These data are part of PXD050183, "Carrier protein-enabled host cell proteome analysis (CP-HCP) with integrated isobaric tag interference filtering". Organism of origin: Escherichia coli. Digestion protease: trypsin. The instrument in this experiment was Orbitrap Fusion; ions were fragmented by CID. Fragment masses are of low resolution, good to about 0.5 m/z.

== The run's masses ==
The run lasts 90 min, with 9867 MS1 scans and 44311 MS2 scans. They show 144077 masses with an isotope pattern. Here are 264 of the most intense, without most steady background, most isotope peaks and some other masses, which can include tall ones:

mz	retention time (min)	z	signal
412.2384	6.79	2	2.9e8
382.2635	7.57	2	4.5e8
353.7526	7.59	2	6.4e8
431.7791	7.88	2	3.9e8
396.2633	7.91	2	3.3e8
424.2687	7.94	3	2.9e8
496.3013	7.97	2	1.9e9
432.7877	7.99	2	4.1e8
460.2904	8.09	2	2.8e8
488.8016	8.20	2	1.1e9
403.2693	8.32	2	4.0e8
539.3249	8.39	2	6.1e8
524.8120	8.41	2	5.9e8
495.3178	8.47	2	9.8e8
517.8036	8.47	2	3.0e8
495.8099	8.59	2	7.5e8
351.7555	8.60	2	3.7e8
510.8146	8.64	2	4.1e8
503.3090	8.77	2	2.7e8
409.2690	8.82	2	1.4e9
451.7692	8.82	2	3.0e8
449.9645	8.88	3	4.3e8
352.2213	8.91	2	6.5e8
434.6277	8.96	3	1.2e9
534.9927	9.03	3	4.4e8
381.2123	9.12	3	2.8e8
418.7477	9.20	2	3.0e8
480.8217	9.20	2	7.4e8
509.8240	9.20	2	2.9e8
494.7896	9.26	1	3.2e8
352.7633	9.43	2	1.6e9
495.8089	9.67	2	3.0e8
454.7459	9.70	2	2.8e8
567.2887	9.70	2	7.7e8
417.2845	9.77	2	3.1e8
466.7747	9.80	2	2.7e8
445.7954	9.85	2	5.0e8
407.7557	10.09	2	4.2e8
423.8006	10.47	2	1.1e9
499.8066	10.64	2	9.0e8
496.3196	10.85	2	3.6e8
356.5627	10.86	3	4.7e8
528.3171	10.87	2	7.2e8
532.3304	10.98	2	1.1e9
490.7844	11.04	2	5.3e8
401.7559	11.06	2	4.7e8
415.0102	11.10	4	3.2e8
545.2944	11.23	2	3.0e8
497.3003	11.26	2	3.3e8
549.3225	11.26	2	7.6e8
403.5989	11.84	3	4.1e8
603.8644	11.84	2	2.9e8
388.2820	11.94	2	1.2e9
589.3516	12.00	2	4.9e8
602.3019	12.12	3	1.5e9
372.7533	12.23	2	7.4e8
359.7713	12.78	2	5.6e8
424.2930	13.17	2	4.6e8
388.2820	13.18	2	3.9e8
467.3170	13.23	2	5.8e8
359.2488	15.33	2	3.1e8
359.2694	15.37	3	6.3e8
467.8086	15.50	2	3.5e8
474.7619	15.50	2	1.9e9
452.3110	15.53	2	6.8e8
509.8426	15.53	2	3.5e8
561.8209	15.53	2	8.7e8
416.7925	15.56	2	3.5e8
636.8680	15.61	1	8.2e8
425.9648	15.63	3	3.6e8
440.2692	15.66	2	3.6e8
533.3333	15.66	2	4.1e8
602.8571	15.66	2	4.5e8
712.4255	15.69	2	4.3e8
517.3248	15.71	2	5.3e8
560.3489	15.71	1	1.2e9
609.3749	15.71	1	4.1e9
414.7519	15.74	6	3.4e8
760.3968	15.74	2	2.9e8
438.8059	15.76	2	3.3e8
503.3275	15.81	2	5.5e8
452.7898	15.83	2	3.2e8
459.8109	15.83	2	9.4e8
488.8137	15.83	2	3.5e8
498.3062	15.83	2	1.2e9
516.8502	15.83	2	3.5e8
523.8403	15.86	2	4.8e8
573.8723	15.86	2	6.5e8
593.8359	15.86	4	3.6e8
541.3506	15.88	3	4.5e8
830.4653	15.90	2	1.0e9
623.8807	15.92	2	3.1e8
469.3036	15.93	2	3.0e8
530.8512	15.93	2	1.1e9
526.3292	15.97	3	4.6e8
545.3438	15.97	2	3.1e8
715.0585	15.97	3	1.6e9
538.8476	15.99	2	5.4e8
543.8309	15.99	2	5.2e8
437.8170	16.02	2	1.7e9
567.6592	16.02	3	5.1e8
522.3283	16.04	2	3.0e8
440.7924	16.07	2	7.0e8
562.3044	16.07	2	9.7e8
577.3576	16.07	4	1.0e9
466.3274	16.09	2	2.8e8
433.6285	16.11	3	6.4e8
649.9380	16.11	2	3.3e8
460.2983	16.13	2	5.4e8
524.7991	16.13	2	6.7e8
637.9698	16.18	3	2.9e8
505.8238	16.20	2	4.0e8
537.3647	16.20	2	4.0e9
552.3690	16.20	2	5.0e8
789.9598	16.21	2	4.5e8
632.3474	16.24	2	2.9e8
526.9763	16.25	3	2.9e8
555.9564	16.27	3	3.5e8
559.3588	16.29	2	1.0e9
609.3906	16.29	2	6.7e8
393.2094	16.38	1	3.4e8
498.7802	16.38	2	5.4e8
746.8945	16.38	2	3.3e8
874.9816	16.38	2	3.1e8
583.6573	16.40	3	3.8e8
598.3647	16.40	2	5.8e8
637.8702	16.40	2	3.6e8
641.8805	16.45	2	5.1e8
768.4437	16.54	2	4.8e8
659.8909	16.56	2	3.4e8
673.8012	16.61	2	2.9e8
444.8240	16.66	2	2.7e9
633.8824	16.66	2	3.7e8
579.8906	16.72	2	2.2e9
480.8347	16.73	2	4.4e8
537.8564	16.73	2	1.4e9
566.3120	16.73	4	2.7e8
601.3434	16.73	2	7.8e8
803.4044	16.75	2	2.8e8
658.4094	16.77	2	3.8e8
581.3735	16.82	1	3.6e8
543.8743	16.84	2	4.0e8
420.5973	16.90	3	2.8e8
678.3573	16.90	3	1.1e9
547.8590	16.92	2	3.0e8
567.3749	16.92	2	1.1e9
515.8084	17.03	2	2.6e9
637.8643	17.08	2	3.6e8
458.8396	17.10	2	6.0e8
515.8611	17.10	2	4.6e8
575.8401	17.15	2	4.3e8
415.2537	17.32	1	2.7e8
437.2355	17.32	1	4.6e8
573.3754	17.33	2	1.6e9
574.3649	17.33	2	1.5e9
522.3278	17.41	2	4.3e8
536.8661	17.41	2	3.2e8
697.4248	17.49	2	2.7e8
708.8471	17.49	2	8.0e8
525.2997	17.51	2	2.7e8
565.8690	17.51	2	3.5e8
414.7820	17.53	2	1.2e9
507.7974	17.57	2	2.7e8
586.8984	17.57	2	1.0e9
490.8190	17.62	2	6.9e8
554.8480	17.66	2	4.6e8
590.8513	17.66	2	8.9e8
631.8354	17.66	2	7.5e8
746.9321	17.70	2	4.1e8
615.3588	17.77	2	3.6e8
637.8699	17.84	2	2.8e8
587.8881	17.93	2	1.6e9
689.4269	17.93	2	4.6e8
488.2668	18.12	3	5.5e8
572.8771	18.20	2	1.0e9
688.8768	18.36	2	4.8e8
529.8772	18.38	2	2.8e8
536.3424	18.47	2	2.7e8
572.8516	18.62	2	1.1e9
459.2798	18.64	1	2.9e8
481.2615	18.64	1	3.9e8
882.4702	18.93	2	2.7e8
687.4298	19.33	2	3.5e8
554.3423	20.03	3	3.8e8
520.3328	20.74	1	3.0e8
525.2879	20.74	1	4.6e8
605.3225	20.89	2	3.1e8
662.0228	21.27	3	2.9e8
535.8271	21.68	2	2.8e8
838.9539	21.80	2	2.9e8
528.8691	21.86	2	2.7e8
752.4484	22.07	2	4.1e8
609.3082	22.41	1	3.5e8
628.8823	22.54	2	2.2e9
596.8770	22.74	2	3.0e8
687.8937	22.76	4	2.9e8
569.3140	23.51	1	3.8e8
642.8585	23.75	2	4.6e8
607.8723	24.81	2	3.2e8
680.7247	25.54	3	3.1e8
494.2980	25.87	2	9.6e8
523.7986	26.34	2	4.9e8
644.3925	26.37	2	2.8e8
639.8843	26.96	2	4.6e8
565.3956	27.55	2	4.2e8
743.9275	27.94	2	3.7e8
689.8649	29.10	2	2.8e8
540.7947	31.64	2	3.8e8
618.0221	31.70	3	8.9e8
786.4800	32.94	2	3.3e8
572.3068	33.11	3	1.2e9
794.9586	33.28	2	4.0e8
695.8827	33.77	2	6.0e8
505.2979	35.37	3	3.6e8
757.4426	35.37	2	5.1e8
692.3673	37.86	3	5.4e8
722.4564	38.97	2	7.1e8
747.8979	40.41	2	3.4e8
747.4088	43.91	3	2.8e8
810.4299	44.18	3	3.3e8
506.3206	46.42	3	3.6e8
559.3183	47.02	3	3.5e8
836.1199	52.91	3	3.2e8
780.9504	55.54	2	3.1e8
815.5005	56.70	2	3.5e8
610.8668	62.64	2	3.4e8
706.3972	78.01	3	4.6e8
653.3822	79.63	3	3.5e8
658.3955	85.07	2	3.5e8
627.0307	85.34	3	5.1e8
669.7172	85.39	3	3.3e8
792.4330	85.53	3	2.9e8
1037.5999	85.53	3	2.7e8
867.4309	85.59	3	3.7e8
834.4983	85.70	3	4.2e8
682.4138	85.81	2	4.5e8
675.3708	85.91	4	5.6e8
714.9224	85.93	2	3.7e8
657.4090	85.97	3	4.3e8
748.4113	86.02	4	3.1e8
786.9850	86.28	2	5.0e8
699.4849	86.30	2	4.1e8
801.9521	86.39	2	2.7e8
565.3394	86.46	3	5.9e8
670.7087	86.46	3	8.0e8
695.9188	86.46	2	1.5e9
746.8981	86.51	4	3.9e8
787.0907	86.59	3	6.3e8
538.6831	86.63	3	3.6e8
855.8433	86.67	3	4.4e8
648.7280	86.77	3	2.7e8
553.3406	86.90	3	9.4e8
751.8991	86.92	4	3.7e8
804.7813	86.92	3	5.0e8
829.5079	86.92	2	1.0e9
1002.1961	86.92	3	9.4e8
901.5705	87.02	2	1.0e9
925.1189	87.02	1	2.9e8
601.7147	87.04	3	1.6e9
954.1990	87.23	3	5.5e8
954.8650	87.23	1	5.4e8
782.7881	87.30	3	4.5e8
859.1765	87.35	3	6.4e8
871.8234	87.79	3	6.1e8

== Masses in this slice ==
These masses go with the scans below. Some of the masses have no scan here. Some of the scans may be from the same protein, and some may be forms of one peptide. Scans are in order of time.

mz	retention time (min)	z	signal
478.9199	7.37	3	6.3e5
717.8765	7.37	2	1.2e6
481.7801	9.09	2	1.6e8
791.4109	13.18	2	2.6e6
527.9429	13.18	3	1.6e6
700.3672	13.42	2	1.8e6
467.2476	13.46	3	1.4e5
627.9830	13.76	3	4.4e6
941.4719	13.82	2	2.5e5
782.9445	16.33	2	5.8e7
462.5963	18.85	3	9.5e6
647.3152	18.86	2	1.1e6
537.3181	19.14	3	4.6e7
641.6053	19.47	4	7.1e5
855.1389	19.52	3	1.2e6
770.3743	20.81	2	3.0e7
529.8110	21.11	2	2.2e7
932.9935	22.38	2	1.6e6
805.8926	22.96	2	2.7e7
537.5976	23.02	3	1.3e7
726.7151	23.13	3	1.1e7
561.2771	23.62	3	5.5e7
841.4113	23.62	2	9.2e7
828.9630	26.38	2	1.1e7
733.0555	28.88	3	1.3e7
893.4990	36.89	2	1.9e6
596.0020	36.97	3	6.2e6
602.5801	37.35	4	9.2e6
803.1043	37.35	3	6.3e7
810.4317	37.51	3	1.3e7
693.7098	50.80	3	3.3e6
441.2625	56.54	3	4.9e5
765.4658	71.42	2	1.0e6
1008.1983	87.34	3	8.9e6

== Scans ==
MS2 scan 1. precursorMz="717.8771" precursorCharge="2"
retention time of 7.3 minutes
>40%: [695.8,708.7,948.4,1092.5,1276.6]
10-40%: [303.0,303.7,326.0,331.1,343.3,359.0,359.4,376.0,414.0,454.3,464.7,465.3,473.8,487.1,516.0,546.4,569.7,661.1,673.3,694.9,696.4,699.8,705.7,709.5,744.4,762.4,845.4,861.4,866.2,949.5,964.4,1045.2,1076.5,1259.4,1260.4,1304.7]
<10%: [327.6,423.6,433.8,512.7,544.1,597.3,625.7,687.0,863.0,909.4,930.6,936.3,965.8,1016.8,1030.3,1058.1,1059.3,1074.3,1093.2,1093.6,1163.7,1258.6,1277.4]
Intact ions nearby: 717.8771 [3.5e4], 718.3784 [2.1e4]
Possible peptides:
  (tmt)-EQSSTTTQPAR (prob. 99%)
Protein: Cytochrome bd-I ubiquinol oxidase subunit 1 (cydA, P0ABJ9)
What each peak is: 1092.5 = b8 | 708.7 = precursor-H2O(2+) | 948.4 = y9 | 1076.5 = y10 | 673.3 = y6 | 964.4 = b7 | 861.4 = y8 | 845.4 = b6-H2O | 331.1 = a1 | 949.5 = y9 isotope | 762.4 = b5 | 487.1 = b2

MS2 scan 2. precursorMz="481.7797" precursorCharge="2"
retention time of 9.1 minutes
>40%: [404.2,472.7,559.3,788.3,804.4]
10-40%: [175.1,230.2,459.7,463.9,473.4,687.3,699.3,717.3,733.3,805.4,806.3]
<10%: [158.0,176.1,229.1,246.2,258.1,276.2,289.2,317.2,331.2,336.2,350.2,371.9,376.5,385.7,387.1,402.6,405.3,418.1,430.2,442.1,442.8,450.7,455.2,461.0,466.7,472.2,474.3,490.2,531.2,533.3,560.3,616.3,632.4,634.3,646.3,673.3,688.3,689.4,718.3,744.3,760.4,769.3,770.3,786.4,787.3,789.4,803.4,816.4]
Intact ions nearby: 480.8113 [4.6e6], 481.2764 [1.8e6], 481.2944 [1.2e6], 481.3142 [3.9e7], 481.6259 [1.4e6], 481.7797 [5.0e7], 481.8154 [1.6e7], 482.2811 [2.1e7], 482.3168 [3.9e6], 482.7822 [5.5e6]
Possible peptides:
  (tmt)-SIEGTAR (prob. 99%)
Protein: Large ribosomal subunit protein uL11 (rplK, P0A7J9)
What each peak is: 559.3 = b3 | 404.2 = y4 | 472.7 = precursor-H2O(2+) | 788.3 = b6 | 717.3 = b5 | 175.1 = y1 | 699.3 = b5-H2O | 646.3 = y6 | 430.2 = b2 | 770.3 = b6-H2O | 616.3 = b4 | 560.3 = b3 isotope | 533.3 = y5 | 317.2 = b1 | 760.4 = a6 | 229.1 = y2-NH3 | 689.4 = a5 | 387.1 = y4-NH3 | 405.3 = y4 isotope | 718.3 = b5 isotope | 789.4 = b6 isotope | 289.2 = a1 | 246.2 = y2

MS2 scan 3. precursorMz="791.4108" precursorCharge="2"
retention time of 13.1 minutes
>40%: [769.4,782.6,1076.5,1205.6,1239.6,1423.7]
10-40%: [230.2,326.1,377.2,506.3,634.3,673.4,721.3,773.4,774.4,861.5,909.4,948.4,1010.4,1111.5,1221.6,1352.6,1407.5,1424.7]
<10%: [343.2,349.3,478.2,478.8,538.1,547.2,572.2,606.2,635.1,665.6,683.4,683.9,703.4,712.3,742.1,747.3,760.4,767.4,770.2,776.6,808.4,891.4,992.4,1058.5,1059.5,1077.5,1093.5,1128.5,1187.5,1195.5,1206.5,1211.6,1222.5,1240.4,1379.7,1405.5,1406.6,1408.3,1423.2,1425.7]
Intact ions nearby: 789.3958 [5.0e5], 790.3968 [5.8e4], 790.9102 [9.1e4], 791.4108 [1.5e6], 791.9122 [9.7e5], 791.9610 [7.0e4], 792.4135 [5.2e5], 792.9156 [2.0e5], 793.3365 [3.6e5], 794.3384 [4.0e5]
Relative to scan 1, this peptide measures about 147.07 Da heavier. The peaks in common include scan 1's y6, y8, y9 and y10. Moved by the same mass: that scan's b2 to 634.3 (b3 here), b5 to 909.4 (b6 here), b7 to 1111.5 (b8 here), b8 to 1239.6 (b9 here).
Possible peptides:
  (tmt)-FEQSSTTTQPAR (prob. 99%)
Protein: Cytochrome bd-I ubiquinol oxidase subunit 1 (cydA, P0ABJ9)
What each peak is: 782.6 = precursor-H2O(2+) | 1239.6 = b9 | 1205.6 = y11 | 1076.5 = y10 | 506.3 = b2 | 948.4 = y9 | 1221.6 = b9-H2O | 861.5 = y8 | 377.2 = b1 | 634.3 = b3 | 774.4 = y7 | 1010.4 = b7 | 721.3 = b4 | 1407.5 = b11 | 909.4 = b6 | 326.1 = y3-NH3 | 673.4 = y6 | 1111.5 = b8 | 1059.5 = y10-NH3 | 1093.5 = b8-H2O | 343.2 = y3 | 572.2 = y5 | 1206.5 = y11 isotope | 808.4 = b5 | 1058.5 = y10-H2O | 1077.5 = y10 isotope | 1187.5 = y11-H2O | 992.4 = b7-H2O | 349.3 = a1 | 1379.7 = a11 | 1211.6 = a9 | 478.2 = a2 | 606.2 = a3 | 703.4 = b4-H2O | 891.4 = b6-H2O | 1240.4 = b9 isotope | 635.1 = b3 isotope

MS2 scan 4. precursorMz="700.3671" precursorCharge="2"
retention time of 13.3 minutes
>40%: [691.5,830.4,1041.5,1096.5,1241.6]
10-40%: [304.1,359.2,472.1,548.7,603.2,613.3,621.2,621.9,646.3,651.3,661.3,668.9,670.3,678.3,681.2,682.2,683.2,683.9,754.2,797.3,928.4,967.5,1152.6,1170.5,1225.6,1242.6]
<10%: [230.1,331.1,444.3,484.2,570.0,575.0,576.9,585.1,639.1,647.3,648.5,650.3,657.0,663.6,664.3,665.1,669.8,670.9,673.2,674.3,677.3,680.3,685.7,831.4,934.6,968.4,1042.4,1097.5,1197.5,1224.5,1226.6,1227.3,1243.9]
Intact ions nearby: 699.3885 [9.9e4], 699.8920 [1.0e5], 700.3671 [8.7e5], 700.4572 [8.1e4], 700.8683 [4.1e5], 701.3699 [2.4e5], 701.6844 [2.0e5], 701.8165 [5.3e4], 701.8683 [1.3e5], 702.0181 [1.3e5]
Possible peptides:
  (tmt)-ELMVQHEER (prob. 99%)
Protein: Cytochrome bd-I ubiquinol oxidase subunit 1 (cydA, P0ABJ9)
What each peak is: 691.5 = precursor-H2O(2+) | 1096.5 = b7 | 1041.5 = y8 | 830.4 = b5 | 603.2 = b3 | 1225.6 = b8 | 928.4 = y7 | 613.3 = b8(2+) | 304.1 = y2 | 359.2 = b1 | 967.5 = b6 | 797.3 = y6 | 472.1 = b2 | 681.2 = y5-NH3 | 680.3 = y5-H2O | 484.2 = b6(2+) | 331.1 = a1 | 674.3 = a4 | 968.4 = b6 isotope | 1042.4 = y8 isotope | 1226.6 = b8 isotope | 1197.5 = a8 | 831.4 = b5 isotope | 1097.5 = b7 isotope | 444.3 = a2

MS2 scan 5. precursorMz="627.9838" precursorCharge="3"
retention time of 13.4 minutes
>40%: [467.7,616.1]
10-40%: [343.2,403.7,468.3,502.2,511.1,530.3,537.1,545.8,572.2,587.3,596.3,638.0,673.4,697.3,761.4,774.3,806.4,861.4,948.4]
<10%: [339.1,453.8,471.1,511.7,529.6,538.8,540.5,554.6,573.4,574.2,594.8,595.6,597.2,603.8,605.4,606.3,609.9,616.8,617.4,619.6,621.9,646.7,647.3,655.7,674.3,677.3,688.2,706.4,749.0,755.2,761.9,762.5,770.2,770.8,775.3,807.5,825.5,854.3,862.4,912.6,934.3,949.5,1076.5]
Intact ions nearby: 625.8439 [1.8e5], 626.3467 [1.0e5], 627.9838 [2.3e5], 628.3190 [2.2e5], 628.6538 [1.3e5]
Against scan 3, this peptide measures about 300.12 Da heavier. The peaks in common include scan 3's y3, y5, y6, y7, y8, y9 and y10. Moved by the same mass: that scan's b1 to 677.3 (b3 here), b2 to 806.4 (b4 here).
Possible peptides:
  (tmt)-YHFEQSSTTTQPAR (prob. 99%)
Protein: Cytochrome bd-I ubiquinol oxidase subunit 1 (cydA, P0ABJ9)
What each peak is: 467.7 = b5(2+) | 948.4 = y9 | 403.7 = b4(2+) | 530.3 = b2 | 774.3 = y7 | 673.4 = y6 | 596.3 = b8-H2O(2+) | 545.8 = b7-H2O(2+) | 343.2 = y3 | 761.4 = b11-H2O(2+) | 861.4 = y8 | 806.4 = b4 | 572.2 = y5 | 697.3 = b10-H2O(2+) | 502.2 = a2 or b6-H2O(2+) | 471.1 = y4 | 949.5 = y9 isotope | 674.3 = y6 isotope | 862.4 = y8 isotope | 605.4 = b8(2+) | 677.3 = b3 | 775.3 = y7 isotope | 573.4 = y5 isotope | 339.1 = b3(2+) | 706.4 = b10(2+) | 655.7 = b9(2+) | 538.8 = y10(2+) | 1076.5 = y10 | 807.5 = b4 isotope

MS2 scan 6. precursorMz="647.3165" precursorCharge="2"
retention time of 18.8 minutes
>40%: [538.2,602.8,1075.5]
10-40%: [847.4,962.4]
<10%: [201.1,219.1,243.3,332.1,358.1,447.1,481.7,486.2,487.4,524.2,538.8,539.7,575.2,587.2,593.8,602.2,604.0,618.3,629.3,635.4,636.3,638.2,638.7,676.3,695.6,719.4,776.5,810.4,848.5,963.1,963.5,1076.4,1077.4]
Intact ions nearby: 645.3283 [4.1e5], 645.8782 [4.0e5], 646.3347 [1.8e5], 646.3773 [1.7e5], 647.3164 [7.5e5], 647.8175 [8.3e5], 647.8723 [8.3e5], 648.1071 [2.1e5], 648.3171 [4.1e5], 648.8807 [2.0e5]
Possible peptides:
  (tmt)-AADMTGADIEA (prob. 99%)
Protein: Large ribosomal subunit protein uL11 (rplK, P0A7J9)
What each peak is: 1075.5 = b9 | 962.4 = b8 | 847.4 = b7 | 638.2 = precursor-H2O(2+) | 219.1 = y2 | 618.3 = b4 | 201.1 = y2-H2O | 1076.4 = b9 isotope | 719.4 = b5 | 676.3 = y7 | 575.2 = y6 | 447.1 = y4 | 848.5 = b7 isotope | 332.1 = y3

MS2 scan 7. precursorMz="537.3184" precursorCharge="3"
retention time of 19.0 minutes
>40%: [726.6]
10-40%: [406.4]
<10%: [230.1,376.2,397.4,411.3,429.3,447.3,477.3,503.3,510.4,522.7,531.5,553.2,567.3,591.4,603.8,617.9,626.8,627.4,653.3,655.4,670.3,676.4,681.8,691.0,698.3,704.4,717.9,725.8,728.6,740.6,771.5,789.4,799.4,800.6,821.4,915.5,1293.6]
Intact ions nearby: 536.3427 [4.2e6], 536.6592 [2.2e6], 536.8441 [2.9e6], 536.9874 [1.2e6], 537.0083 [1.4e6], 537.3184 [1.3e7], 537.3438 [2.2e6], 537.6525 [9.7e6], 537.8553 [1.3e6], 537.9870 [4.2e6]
Possible peptides:
  (tmt)-AQLQEIAQTK(tmt) plus a sodium ion in place of a proton (+21.982 Da), site not determined (prob. 40%)
Protein: Large ribosomal subunit protein uL11 (rplK, P0A7J9), if the peptide is right
What each peak is: 531.5 = precursor-H2O(3+) | 376.2 = y1 | 655.4 = y9(2+) | 477.3 = y2 | 567.3 = b8(2+) | 617.9 = b9(2+) | 429.3 = b2 | 789.4 = y5 | 821.4 = b5

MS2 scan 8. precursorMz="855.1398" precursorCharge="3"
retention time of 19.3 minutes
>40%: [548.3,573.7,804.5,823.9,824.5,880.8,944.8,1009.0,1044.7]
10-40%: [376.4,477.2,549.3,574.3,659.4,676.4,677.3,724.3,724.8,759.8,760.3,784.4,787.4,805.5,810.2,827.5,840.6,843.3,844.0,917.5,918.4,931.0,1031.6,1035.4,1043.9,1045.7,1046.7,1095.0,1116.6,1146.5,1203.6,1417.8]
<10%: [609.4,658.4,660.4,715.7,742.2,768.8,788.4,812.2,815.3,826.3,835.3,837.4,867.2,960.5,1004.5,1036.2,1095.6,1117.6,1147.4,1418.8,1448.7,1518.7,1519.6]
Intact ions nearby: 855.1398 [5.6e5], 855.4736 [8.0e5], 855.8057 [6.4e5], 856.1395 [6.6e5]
Possible peptides:
  (tmt)-RYTPNVADATEAQIQQATK(tmt) (prob. 99%)
Protein: Cytochrome bd-I ubiquinol oxidase subunit 1 (cydA, P0ABJ9)
What each peak is: 1009.0 = b16(2+) | 944.8 = b15(2+) | 880.8 = b14(2+) | 823.9 = b13(2+) | 573.7 = b8(2+) | 804.5 = y5 | 548.3 = y3 | 676.4 = y4 | 787.4 = y5-NH3 | 477.2 = y2 | 917.5 = y6 | 724.8 = b11(2+) | 805.5 = y5 isotope | 760.3 = b12(2+) | 376.4 = y1 | 1043.9 = b17(2+) | 918.4 = y6 isotope | 1116.6 = y8 | 1095.0 = b18(2+) | 677.3 = y4 isotope | 1417.8 = y11 | 1146.5 = b8 | 1031.6 = b7 | 1147.4 = b8 isotope | 1117.6 = y8 isotope | 1518.7 = b12 | 658.4 = y4-H2O | 1418.8 = y11 isotope | 815.3 = b13-NH3(2+) or b13-H2O(2+) | 609.4 = b9(2+) | 960.5 = b6 | 788.4 = y5-NH3 isotope | 1519.6 = b12 isotope

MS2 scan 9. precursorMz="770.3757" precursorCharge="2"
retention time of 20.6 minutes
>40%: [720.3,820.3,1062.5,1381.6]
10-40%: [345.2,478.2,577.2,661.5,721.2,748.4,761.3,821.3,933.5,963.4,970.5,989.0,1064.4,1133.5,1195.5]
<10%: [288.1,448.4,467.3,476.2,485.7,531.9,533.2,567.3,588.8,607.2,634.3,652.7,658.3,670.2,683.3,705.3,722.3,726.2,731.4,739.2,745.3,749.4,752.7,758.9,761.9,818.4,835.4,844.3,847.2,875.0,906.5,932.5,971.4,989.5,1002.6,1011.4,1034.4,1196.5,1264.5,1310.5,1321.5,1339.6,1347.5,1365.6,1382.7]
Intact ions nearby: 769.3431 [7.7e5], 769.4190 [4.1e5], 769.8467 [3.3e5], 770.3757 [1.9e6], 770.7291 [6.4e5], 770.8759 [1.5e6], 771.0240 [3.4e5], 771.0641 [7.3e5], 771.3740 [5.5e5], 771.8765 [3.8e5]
Possible peptides:
  (tmt)-DMTGADIEAMTR (prob. 99%)
Protein: Large ribosomal subunit protein uL11 (rplK, P0A7J9)
What each peak is: 820.3 = b6 | 720.3 = y6 | 1062.5 = b8 | 478.2 = y4 | 1133.5 = b9 | 1195.5 = y11 | 761.3 = precursor-H2O(2+) | 1064.4 = y10 | 345.2 = b1 | 821.3 = b6 isotope | 963.4 = y9 | 933.5 = b7 | 721.2 = y6 isotope | 577.2 = b3 | 705.3 = b5 | 1264.5 = b10 | 835.4 = y7 | 634.3 = b4 | 476.2 = b2 | 1365.6 = b11 | 906.5 = y8 | 1196.5 = y11 isotope | 607.2 = y5 | 818.4 = y7-NH3

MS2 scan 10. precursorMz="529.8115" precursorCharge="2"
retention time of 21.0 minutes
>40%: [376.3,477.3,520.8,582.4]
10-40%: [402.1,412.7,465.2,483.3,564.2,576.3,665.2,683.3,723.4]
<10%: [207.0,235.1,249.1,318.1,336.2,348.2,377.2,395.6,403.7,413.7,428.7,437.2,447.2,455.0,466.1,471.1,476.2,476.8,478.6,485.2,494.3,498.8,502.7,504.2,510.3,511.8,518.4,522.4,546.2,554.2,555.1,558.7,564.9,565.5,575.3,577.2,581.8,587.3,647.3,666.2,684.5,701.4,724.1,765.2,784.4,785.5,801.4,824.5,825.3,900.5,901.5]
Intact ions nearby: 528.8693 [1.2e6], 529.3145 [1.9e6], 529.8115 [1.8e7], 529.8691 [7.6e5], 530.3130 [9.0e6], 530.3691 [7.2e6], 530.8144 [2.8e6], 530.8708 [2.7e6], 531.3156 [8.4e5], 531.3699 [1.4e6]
Possible peptides:
  SFTFVTK(tmt) (prob. 98%)
Protein: Large ribosomal subunit protein uL11 (rplK, P0A7J9)
What each peak is: 477.3 = y2 | 520.8 = precursor-H2O(2+) | 582.4 = b5 | 376.3 = y1 | 576.3 = y3 | 564.2 = b5-H2O | 683.3 = b6 | 412.7 = y5(2+) | 465.2 = b4-H2O | 723.4 = y4 | 483.3 = b4 | 665.2 = b6-H2O | 336.2 = b3 | 824.5 = y5 | 577.2 = y3 isotope | 235.1 = b2 | 207.0 = a2 | 377.2 = y1 isotope | 666.2 = b6-H2O isotope | 466.1 = b4-H2O isotope | 825.3 = y5 isotope

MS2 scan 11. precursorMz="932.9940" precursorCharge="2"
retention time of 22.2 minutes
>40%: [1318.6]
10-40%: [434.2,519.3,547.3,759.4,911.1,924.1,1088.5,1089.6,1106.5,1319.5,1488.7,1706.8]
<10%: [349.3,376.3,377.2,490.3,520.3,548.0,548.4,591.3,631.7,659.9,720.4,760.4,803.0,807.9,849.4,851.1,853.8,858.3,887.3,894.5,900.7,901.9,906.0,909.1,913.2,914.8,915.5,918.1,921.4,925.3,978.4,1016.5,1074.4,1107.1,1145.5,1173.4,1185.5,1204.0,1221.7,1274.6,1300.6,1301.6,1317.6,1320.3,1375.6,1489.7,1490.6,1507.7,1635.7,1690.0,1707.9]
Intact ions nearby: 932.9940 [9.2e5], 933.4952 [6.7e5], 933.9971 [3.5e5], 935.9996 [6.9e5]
Possible peptides:
  (tmt)-FGIPDQEEETNK(tmt) (prob. 99%)
Protein: Cytochrome bd-I ubiquinol oxidase subunit 1 (cydA, P0ABJ9)
What each peak is: 1318.6 = y9 | 759.4 = b5 | 547.3 = b3 | 1106.5 = y7 | 434.2 = b2 | 519.3 = a3 | 1319.5 = y9 isotope | 1089.6 = y7-NH3 | 1088.5 = y7-H2O | 924.1 = precursor-H2O(2+) | 1488.7 = y11 | 1274.6 = b9 | 849.4 = y5 | 1016.5 = b7 | 591.3 = y3 | 377.2 = b1 | 720.4 = y4 | 760.4 = b5 isotope | 1489.7 = b11 | 1145.5 = b8 | 887.3 = b6 | 1300.6 = y9-H2O | 490.3 = y2 | 376.3 = y1 | 349.3 = a1 | 659.9 = y9(2+) | 978.4 = y6 | 1221.7 = y8 | 1490.6 = b11 isotope | 1375.6 = b10

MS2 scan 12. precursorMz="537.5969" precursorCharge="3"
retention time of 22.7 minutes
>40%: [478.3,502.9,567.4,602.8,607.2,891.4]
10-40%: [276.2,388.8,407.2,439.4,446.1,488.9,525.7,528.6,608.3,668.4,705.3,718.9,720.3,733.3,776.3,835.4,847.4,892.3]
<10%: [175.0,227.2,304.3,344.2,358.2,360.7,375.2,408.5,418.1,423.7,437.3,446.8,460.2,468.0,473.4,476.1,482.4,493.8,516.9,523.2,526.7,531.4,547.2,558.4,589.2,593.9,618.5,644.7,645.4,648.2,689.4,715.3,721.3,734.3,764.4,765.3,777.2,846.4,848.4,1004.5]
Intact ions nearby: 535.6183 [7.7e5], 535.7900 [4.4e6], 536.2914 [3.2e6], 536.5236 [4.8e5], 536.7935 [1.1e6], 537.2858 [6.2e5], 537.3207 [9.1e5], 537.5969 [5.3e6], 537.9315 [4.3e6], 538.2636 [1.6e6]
Relative to scan 9, this peptide measures about 71.03 Da heavier. Recurring here: that scan's y4, y5, y6 and y7. Moved by the same mass: scan 9's b2 to 547.2 (b3 here), b3 to 648.2 (b4 here), b4 to 705.3 (b5 here), b5 to 776.3 (b6 here), b6 to 891.4 (b7 here).
Possible peptides:
  (tmt)-ADMTGADIEAMTR (prob. 99%)
Protein: Large ribosomal subunit protein uL11 (rplK, P0A7J9)
What each peak is: 502.9 = b8(2+) | 607.2 = y5 | 602.8 = b10(2+) | 567.4 = b9(2+) | 891.4 = b7 | 478.3 = y4 | 668.4 = b11(2+) | 407.2 = y3 | 718.9 = b12(2+) | 608.3 = y5 isotope | 388.8 = b6(2+) | 276.2 = y2 | 835.4 = y7 | 446.1 = b7(2+) | 892.3 = b7 isotope | 705.3 = b5 | 776.3 = b6 | 720.3 = y6 | 558.4 = b9-H2O(2+) | 648.2 = b4 | 360.7 = y6(2+) | 547.2 = b3 | 482.4 = y9(2+) | 1004.5 = b8 | 777.2 = b6 isotope | 418.1 = y7(2+) | 175.0 = y1 | 460.2 = y4-H2O | 493.8 = b8-H2O(2+) | 721.3 = y6 isotope

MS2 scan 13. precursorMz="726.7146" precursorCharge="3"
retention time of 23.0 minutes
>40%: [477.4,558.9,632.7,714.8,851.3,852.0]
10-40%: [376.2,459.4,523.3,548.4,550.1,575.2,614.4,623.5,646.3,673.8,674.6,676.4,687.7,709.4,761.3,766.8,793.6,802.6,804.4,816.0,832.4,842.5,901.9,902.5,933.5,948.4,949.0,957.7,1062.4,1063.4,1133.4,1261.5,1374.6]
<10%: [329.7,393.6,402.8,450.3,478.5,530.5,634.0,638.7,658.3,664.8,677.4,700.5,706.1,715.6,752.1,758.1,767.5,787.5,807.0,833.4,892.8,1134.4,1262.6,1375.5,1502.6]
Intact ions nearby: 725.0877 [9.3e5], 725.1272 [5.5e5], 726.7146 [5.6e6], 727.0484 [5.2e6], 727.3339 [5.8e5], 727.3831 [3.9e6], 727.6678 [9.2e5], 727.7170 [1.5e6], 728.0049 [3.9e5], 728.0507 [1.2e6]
Compared with scan 8, this peptide measures about 385.28 Da lighter. Shared peaks include that scan's y1, y2, y3, y4 and y5. Shifted by that mass, divided by the ion's charge: scan 8's b6 to 575.2 (b5 here), b7 to 646.3 (b6 here), b8 to 761.3 (b7 here), b12 to 1133.4 (b11 here), b14(2+) to 687.7 (b13(2+) here).
Possible peptides:
  YTPNVADATEAQIQQATK(tmt) (prob. 99%)
Protein: Cytochrome bd-I ubiquinol oxidase subunit 1 (cydA, P0ABJ9)
What each peak is: 851.3 = b16(2+) | 477.4 = y2 | 852.0 = y14(2+) | 548.4 = y3 | 816.0 = b15(2+) | 376.2 = y1 | 1062.4 = b10 | 901.9 = b17(2+) | 802.6 = y13(2+) | 676.4 = y4 | 623.5 = y9(2+) | 793.6 = y13-H2O(2+) | 1261.5 = b12 | 673.8 = y10(2+) | 933.5 = b9 | 832.4 = b8 | 957.7 = y16(2+) | 575.2 = b5 | 646.3 = b6 | 687.7 = b13(2+) | 459.4 = y6(2+) or y2-H2O | 804.4 = y5 | 1133.4 = b11 | 1374.6 = b13 | 949.0 = y16-NH3(2+) or y16-H2O(2+) | 761.3 = b7 | 842.5 = b16-H2O(2+) | 709.4 = y11(2+) | 614.4 = y9-H2O(2+) | 1063.4 = b10 isotope | 766.8 = y12(2+) | 807.0 = b15-H2O(2+) | 758.1 = y12-H2O(2+) | 833.4 = b8 isotope | 892.8 = b17-H2O(2+) | 478.5 = y2 isotope | 1375.5 = b13 isotope | 1134.4 = b11 isotope | 752.1 = b14(2+) | 1262.6 = b12 isotope | 664.8 = y10-H2O(2+) | 1502.6 = b14 | 700.5 = y11-H2O(2+) | 402.8 = y5(2+) | 658.3 = y4-H2O | 677.4 = y4 isotope | 787.5 = y5-NH3

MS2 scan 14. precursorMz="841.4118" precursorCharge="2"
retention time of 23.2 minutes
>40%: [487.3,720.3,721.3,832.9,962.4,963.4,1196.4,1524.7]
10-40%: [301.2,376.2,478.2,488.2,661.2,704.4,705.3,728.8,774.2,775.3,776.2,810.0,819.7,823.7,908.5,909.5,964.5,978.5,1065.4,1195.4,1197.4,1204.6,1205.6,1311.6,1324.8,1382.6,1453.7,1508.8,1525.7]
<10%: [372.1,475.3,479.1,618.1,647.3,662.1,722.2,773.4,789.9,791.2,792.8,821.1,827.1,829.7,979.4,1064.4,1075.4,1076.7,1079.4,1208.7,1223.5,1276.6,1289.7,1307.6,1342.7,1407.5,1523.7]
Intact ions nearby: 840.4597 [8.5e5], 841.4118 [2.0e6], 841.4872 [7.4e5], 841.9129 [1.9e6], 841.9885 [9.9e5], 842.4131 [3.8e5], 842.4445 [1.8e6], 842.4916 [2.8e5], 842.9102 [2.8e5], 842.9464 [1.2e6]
Relative to scan 12, this peptide measures about 71.04 Da heavier. The peaks in common include scan 12's y4 and y6. Shifted by that mass: scan 12's b7 to 962.4 (b8 here).
Possible peptides:
  (tmt)-AADMTGADIEAMTR (prob. 99%)
Protein: Large ribosomal subunit protein uL11 (rplK, P0A7J9)
What each peak is: 963.4 = y9 | 487.3 = b3 | 720.3 = y6 | 962.4 = b8 | 1195.4 = y11 | 964.5 = y9 isotope | 478.2 = y4 | 1204.6 = b10 | 301.2 = b1 | 372.1 = b2 | 1064.4 = y10

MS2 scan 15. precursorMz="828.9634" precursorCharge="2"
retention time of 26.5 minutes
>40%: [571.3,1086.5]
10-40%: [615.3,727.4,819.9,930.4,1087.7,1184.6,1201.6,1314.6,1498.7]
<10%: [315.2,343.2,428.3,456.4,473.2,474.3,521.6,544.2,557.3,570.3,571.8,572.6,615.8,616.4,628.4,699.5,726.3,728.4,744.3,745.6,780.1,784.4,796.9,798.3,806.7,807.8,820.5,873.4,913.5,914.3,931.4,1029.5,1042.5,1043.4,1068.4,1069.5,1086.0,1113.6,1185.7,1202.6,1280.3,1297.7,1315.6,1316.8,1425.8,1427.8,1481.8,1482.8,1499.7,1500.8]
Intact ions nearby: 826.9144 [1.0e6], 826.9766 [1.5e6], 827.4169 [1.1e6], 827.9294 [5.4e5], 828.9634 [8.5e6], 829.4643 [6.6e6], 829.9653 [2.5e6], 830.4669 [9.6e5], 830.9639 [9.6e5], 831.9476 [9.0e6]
Possible peptides:
  (tmt)-LLDVMERPLDAR (prob. 50%)
Protein: HTH-type transcriptional regulator YqhC (yqhC, Q46855), if the peptide is right
What each peak is: 1086.5 = y9 | 571.3 = y5 or b3 | 1314.6 = y11 | 930.4 = b6 | 1201.6 = y10 | 1087.7 = y9 isotope | 727.4 = y6 | 1184.6 = y10-NH3 | 819.9 = precursor-H2O(2+) | 343.2 = b1 | 1297.7 = y11-NH3 | 456.4 = b2 | 315.2 = a1 | 784.4 = b5-NH3 | 1315.6 = y11 isotope | 931.4 = b6 isotope | 1202.6 = y10 isotope | 1185.7 = y10-NH3 isotope | 728.4 = y6 isotope | 428.3 = a2

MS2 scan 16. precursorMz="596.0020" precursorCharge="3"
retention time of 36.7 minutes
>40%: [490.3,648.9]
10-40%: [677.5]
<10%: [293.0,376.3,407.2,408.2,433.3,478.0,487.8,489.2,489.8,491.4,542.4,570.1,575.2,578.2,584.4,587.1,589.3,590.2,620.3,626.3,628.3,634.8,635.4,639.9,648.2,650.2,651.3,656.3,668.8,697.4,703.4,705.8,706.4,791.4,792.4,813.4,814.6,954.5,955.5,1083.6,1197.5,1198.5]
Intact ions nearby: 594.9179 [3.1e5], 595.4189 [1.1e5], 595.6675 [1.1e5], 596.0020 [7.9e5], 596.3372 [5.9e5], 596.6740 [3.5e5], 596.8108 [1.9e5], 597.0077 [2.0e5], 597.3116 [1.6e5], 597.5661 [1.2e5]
Possible peptides:
  (tmt)-GIDIYYENVGGK(tmt) (prob. 99%)
Protein: NADPH-dependent curcumin reductase (curA, P76113)
What each peak is: 648.9 = b9(2+) | 490.3 = y3 | 677.5 = b10(2+) | 433.3 = y2 | 491.4 = y3 isotope | 791.4 = b5 | 542.4 = b7(2+) | 954.5 = b6 | 376.3 = y1 | 478.0 = b6(2+) | 1197.5 = b8 | 1083.6 = b7 | 628.3 = b4 | 705.8 = b11(2+) | 792.4 = b5 isotope | 489.2 = y7-H2O(2+) | 955.5 = b6 isotope | 1198.5 = b8 isotope | 703.4 = y5

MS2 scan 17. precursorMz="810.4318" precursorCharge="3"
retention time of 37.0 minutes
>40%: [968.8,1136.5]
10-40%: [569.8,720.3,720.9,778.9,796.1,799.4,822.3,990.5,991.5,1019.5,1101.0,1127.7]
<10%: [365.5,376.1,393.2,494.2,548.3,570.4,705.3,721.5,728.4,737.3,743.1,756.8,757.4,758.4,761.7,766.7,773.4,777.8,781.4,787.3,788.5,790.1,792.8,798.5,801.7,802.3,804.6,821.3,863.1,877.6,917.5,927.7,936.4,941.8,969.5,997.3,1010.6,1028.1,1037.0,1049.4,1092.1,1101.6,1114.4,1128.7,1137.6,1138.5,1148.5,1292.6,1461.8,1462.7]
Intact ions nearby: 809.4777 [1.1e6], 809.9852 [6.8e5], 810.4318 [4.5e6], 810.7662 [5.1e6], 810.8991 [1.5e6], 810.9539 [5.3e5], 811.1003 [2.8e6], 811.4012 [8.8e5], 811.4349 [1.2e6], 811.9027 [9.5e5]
Possible peptides: not identified

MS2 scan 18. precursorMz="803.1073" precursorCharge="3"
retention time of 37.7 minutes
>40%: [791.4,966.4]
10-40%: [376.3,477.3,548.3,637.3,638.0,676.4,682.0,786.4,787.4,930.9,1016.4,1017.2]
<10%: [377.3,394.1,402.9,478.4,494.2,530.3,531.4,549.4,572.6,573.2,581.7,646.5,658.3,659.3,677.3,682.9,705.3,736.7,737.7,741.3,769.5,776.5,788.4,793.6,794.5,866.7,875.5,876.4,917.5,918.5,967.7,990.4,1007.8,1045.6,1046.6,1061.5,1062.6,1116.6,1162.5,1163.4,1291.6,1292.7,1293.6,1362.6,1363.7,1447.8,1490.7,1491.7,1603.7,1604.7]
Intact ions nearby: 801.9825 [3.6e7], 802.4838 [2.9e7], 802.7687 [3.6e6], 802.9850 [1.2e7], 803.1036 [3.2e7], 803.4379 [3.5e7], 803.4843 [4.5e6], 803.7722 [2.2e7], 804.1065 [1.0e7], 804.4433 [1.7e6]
Against scan 13, this peptide measures about 229.18 Da heavier. Recurring here: scan 13's y1, y2, y3 and y4. Moved by the same mass: that scan's b6 to 875.5, b7 to 990.4, b8 to 1061.5, b9 to 1162.5, b10 to 1291.6.
Possible peptides:
  (tmt)-YTPNVADATEAQIQQATK(tmt) (prob. 99%)
Protein: Cytochrome bd-I ubiquinol oxidase subunit 1 (cydA, P0ABJ9)
What each peak is: 966.4 = b16(2+) | 930.9 = b15(2+) | 682.0 = b11(2+) | 477.3 = y2 | 376.3 = y1 | 637.3 = b10-H2O(2+) | 548.3 = y3 | 787.4 = b5-NH3 or y5-NH3 | 676.4 = y4 | 1016.4 = b17(2+) | 786.4 = b5-H2O or y5-H2O | 646.5 = b10(2+) | 1291.6 = b10 | 549.4 = y3 isotope | 875.5 = b6 | 1162.5 = b9 | 1061.5 = b8 | 1362.6 = b11 | 917.5 = y6 | 530.3 = y3-H2O | 1363.7 = b11 isotope | 478.4 = y2 isotope | 677.3 = y4 isotope | 1045.6 = y7 | 377.3 = y1 isotope | 1116.6 = y8 | 494.2 = b2 | 876.4 = b6 isotope | 918.5 = y6 isotope | 990.4 = b7 | 1163.4 = b9 isotope | 1490.7 = b12 | 658.3 = y4-H2O | 705.3 = b4 | 1046.6 = y7 isotope

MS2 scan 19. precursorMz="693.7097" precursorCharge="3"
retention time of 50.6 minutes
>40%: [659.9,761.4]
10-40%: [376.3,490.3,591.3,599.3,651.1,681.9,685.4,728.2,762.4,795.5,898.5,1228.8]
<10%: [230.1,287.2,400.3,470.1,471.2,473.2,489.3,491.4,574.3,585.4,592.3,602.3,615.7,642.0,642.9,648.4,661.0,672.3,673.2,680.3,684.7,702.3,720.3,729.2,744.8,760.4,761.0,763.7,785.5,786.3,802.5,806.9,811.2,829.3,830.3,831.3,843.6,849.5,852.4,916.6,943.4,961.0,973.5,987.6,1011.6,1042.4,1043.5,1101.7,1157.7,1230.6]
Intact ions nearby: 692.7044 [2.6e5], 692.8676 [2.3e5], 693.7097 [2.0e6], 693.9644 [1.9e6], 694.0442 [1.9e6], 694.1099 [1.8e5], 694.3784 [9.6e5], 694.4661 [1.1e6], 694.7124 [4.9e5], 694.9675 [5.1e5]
Relative to scan 11, the neutral mass is about 214.13 Da heavier. Recurring here: that scan's y1, y2, y4, y5 and y9(2+). Shifted by that mass: that scan's b2 to 648.4 (b4 here), b3 to 761.4 (b5 here), b5 to 973.5 (b7 here), b6 to 1101.7 (b8 here), b7 to 1230.6 (b9 here).
Possible peptides:
  (tmt)-TLFGIPDQEEETNK(tmt) (prob. 99%)
Protein: Cytochrome bd-I ubiquinol oxidase subunit 1 (cydA, P0ABJ9)
What each peak is: 761.4 = b5 | 659.9 = y9(2+) | 762.4 = b5 isotope | 490.3 = y2 | 376.3 = y1 | 591.3 = y3 or b3 | 795.5 = b12(2+) | 602.3 = y8-H2O(2+) | 720.3 = y4 | 1230.6 = b9 | 849.5 = y5 | 1101.7 = b8 | 648.4 = b4 | 852.4 = b13(2+) | 702.3 = y4-H2O | 491.4 = y2 isotope | 973.5 = b7

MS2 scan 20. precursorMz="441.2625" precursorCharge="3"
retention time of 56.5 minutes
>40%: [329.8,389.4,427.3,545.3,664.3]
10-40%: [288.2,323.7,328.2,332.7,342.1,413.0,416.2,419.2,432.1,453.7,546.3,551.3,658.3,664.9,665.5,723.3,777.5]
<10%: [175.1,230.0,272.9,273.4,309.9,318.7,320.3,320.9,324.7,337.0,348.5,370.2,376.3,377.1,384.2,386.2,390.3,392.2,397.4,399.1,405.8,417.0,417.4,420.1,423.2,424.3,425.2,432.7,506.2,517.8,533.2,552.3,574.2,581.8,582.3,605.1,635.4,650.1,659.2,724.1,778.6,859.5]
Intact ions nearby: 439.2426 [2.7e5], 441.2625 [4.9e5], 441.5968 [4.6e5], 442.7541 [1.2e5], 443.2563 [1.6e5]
Possible peptides:
  (tmt)-AYSLLEQLR (prob. 99%)
Protein: Cytochrome bd-I ubiquinol oxidase subunit 1 (cydA, P0ABJ9)
What each peak is: 545.3 = y4 | 664.3 = b4 | 389.4 = b5(2+) | 329.8 = y5(2+) | 658.3 = y5 | 416.2 = y3 | 546.3 = y4 isotope | 777.5 = b5 | 288.2 = y2 | 551.3 = b3 | 453.7 = b6(2+) | 332.7 = b4(2+) | 323.7 = b4-H2O(2+) | 574.2 = b8(2+) | 659.2 = y5 isotope | 175.1 = y1 | 386.2 = y6(2+) | 517.8 = b7(2+) | 552.3 = b3 isotope | 778.6 = b5 isotope

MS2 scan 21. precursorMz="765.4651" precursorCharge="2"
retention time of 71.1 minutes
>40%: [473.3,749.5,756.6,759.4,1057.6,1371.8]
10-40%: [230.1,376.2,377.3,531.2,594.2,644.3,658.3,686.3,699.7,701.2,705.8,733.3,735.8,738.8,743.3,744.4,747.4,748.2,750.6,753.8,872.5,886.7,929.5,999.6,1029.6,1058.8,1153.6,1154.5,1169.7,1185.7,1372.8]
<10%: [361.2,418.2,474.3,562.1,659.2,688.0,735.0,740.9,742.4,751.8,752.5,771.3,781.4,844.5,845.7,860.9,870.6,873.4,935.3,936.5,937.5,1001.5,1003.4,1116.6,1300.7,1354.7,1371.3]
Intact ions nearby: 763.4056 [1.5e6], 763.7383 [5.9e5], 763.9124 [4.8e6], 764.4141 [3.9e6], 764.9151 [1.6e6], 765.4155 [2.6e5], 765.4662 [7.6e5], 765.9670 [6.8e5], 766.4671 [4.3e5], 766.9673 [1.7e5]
Possible peptides:
  (tmt)-MGLLDIGQPK(tmt) (prob. 99%)
Protein: NADPH-dependent curcumin reductase (curA, P76113)
What each peak is: 756.6 = precursor-H2O(2+) | 473.3 = y2 | 1057.6 = b8 | 759.4 = b5 | 658.3 = y4 | 886.7 = y6 | 376.2 = y1 | 872.5 = b6 | 1154.5 = b9 | 1169.7 = y9 | 644.3 = b4 | 929.5 = b7 | 531.2 = b3 | 999.6 = y7 | 1029.6 = a8 | 1058.8 = b8 isotope | 844.5 = a6 | 873.4 = b6 isotope | 659.2 = y4 isotope | 361.2 = b1 | 771.3 = y5 | 474.3 = y2 isotope | 418.2 = b2

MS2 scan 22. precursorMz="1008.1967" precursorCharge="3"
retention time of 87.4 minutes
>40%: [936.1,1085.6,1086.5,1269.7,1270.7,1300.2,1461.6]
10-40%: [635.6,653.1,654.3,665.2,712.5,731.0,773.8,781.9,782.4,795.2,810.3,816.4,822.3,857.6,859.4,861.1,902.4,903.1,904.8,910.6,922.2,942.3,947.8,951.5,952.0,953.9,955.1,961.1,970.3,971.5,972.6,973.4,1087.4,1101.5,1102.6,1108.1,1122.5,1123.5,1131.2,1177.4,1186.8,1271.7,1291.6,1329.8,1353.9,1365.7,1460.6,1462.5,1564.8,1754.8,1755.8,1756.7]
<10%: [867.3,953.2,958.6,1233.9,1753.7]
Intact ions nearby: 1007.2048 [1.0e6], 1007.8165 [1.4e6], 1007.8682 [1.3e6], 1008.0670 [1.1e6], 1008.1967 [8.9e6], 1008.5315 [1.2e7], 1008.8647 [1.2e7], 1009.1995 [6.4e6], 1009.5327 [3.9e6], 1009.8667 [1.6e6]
Possible peptides:
  (tmt)-LQVAAGMANPSPPVGPALGQQGVNIMEF (prob. 90%)
Protein: Large ribosomal subunit protein uL11 (rplK, P0A7J9)
What each peak is: 1085.6 = b9 | 1269.7 = b11 | 1460.6 = y14 | 971.5 = b8 | 951.5 = b18(2+) | 810.3 = b15(2+) | 859.4 = b16(2+) | 653.1 = y5 | 712.5 = b5 | 1122.5 = y10 | 1754.8 = y17 isotope | 781.9 = b14(2+) | 1753.7 = y17

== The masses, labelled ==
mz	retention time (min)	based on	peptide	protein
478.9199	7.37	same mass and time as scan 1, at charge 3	(tmt)-EQSSTTTQPAR	cydA
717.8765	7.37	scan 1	(tmt)-EQSSTTTQPAR	cydA
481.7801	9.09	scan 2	(tmt)-SIEGTAR	rplK
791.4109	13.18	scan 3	(tmt)-FEQSSTTTQPAR	cydA
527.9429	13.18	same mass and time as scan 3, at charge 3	(tmt)-FEQSSTTTQPAR	cydA
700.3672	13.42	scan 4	(tmt)-ELMVQHEER	cydA
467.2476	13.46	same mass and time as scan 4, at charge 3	(tmt)-ELMVQHEER	cydA
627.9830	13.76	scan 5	(tmt)-YHFEQSSTTTQPAR	cydA
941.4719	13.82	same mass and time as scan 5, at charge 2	(tmt)-YHFEQSSTTTQPAR	cydA
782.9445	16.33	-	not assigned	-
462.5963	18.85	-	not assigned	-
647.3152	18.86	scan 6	(tmt)-AADMTGADIEA	rplK
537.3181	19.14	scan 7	(tmt)-AQLQEIAQTK(tmt) and a sodium ion in place of a proton (+21.982 Da), position not fixed by the fragments (only a guess)	rplK, if the peptide is right
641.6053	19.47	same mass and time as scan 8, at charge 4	(tmt)-RYTPNVADATEAQIQQATK(tmt)	cydA
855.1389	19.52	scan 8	(tmt)-RYTPNVADATEAQIQQATK(tmt)	cydA
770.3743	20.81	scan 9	(tmt)-DMTGADIEAMTR	rplK
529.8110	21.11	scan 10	SFTFVTK(tmt)	rplK
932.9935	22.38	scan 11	(tmt)-FGIPDQEEETNK(tmt)	cydA
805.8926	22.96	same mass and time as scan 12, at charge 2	(tmt)-ADMTGADIEAMTR	rplK
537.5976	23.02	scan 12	(tmt)-ADMTGADIEAMTR	rplK
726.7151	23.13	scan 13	YTPNVADATEAQIQQATK(tmt)	cydA
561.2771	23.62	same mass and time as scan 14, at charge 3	(tmt)-AADMTGADIEAMTR	rplK
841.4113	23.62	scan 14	(tmt)-AADMTGADIEAMTR	rplK
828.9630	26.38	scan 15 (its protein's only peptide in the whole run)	(tmt)-LLDVMERPLDAR (uncertain)	yqhC, if the peptide is right (rests on one peptide)
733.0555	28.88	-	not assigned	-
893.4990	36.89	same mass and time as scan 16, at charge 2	(tmt)-GIDIYYENVGGK(tmt)	curA
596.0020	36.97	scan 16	(tmt)-GIDIYYENVGGK(tmt)	curA
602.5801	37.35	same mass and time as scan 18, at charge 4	(tmt)-YTPNVADATEAQIQQATK(tmt)	cydA
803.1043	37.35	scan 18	(tmt)-YTPNVADATEAQIQQATK(tmt)	cydA
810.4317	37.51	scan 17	not assigned	-
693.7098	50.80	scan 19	(tmt)-TLFGIPDQEEETNK(tmt)	cydA
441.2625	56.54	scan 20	(tmt)-AYSLLEQLR	cydA
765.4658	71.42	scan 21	(tmt)-MGLLDIGQPK(tmt)	curA
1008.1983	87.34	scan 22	(tmt)-LQVAAGMANPSPPVGPALGQQGVNIMEF	rplK

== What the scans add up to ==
- Scans 1, 3, 4, 5, 8, 11, 13, 18, 19 and 20: 9 peptides of Cytochrome bd-I ubiquinol oxidase subunit 1 (cydA, P0ABJ9). These scans cover residues 270-283, 309-317, 324-332, 359-377 and 509-522 of its 522 residues.
- Scans 2, 6, 9, 10, 12, 14 and 22: 7 peptides of Large ribosomal subunit protein uL11 (rplK, P0A7J9). These scans cover residues 11-38, 66-72 and 114-134 of its 142 residues. Scan 7 may belong here too.
- Scans 16 and 21: 2 peptides of NADPH-dependent curcumin reductase (curA, P76113). These scans cover residues 139-148 and 218-229 of its 345 residues.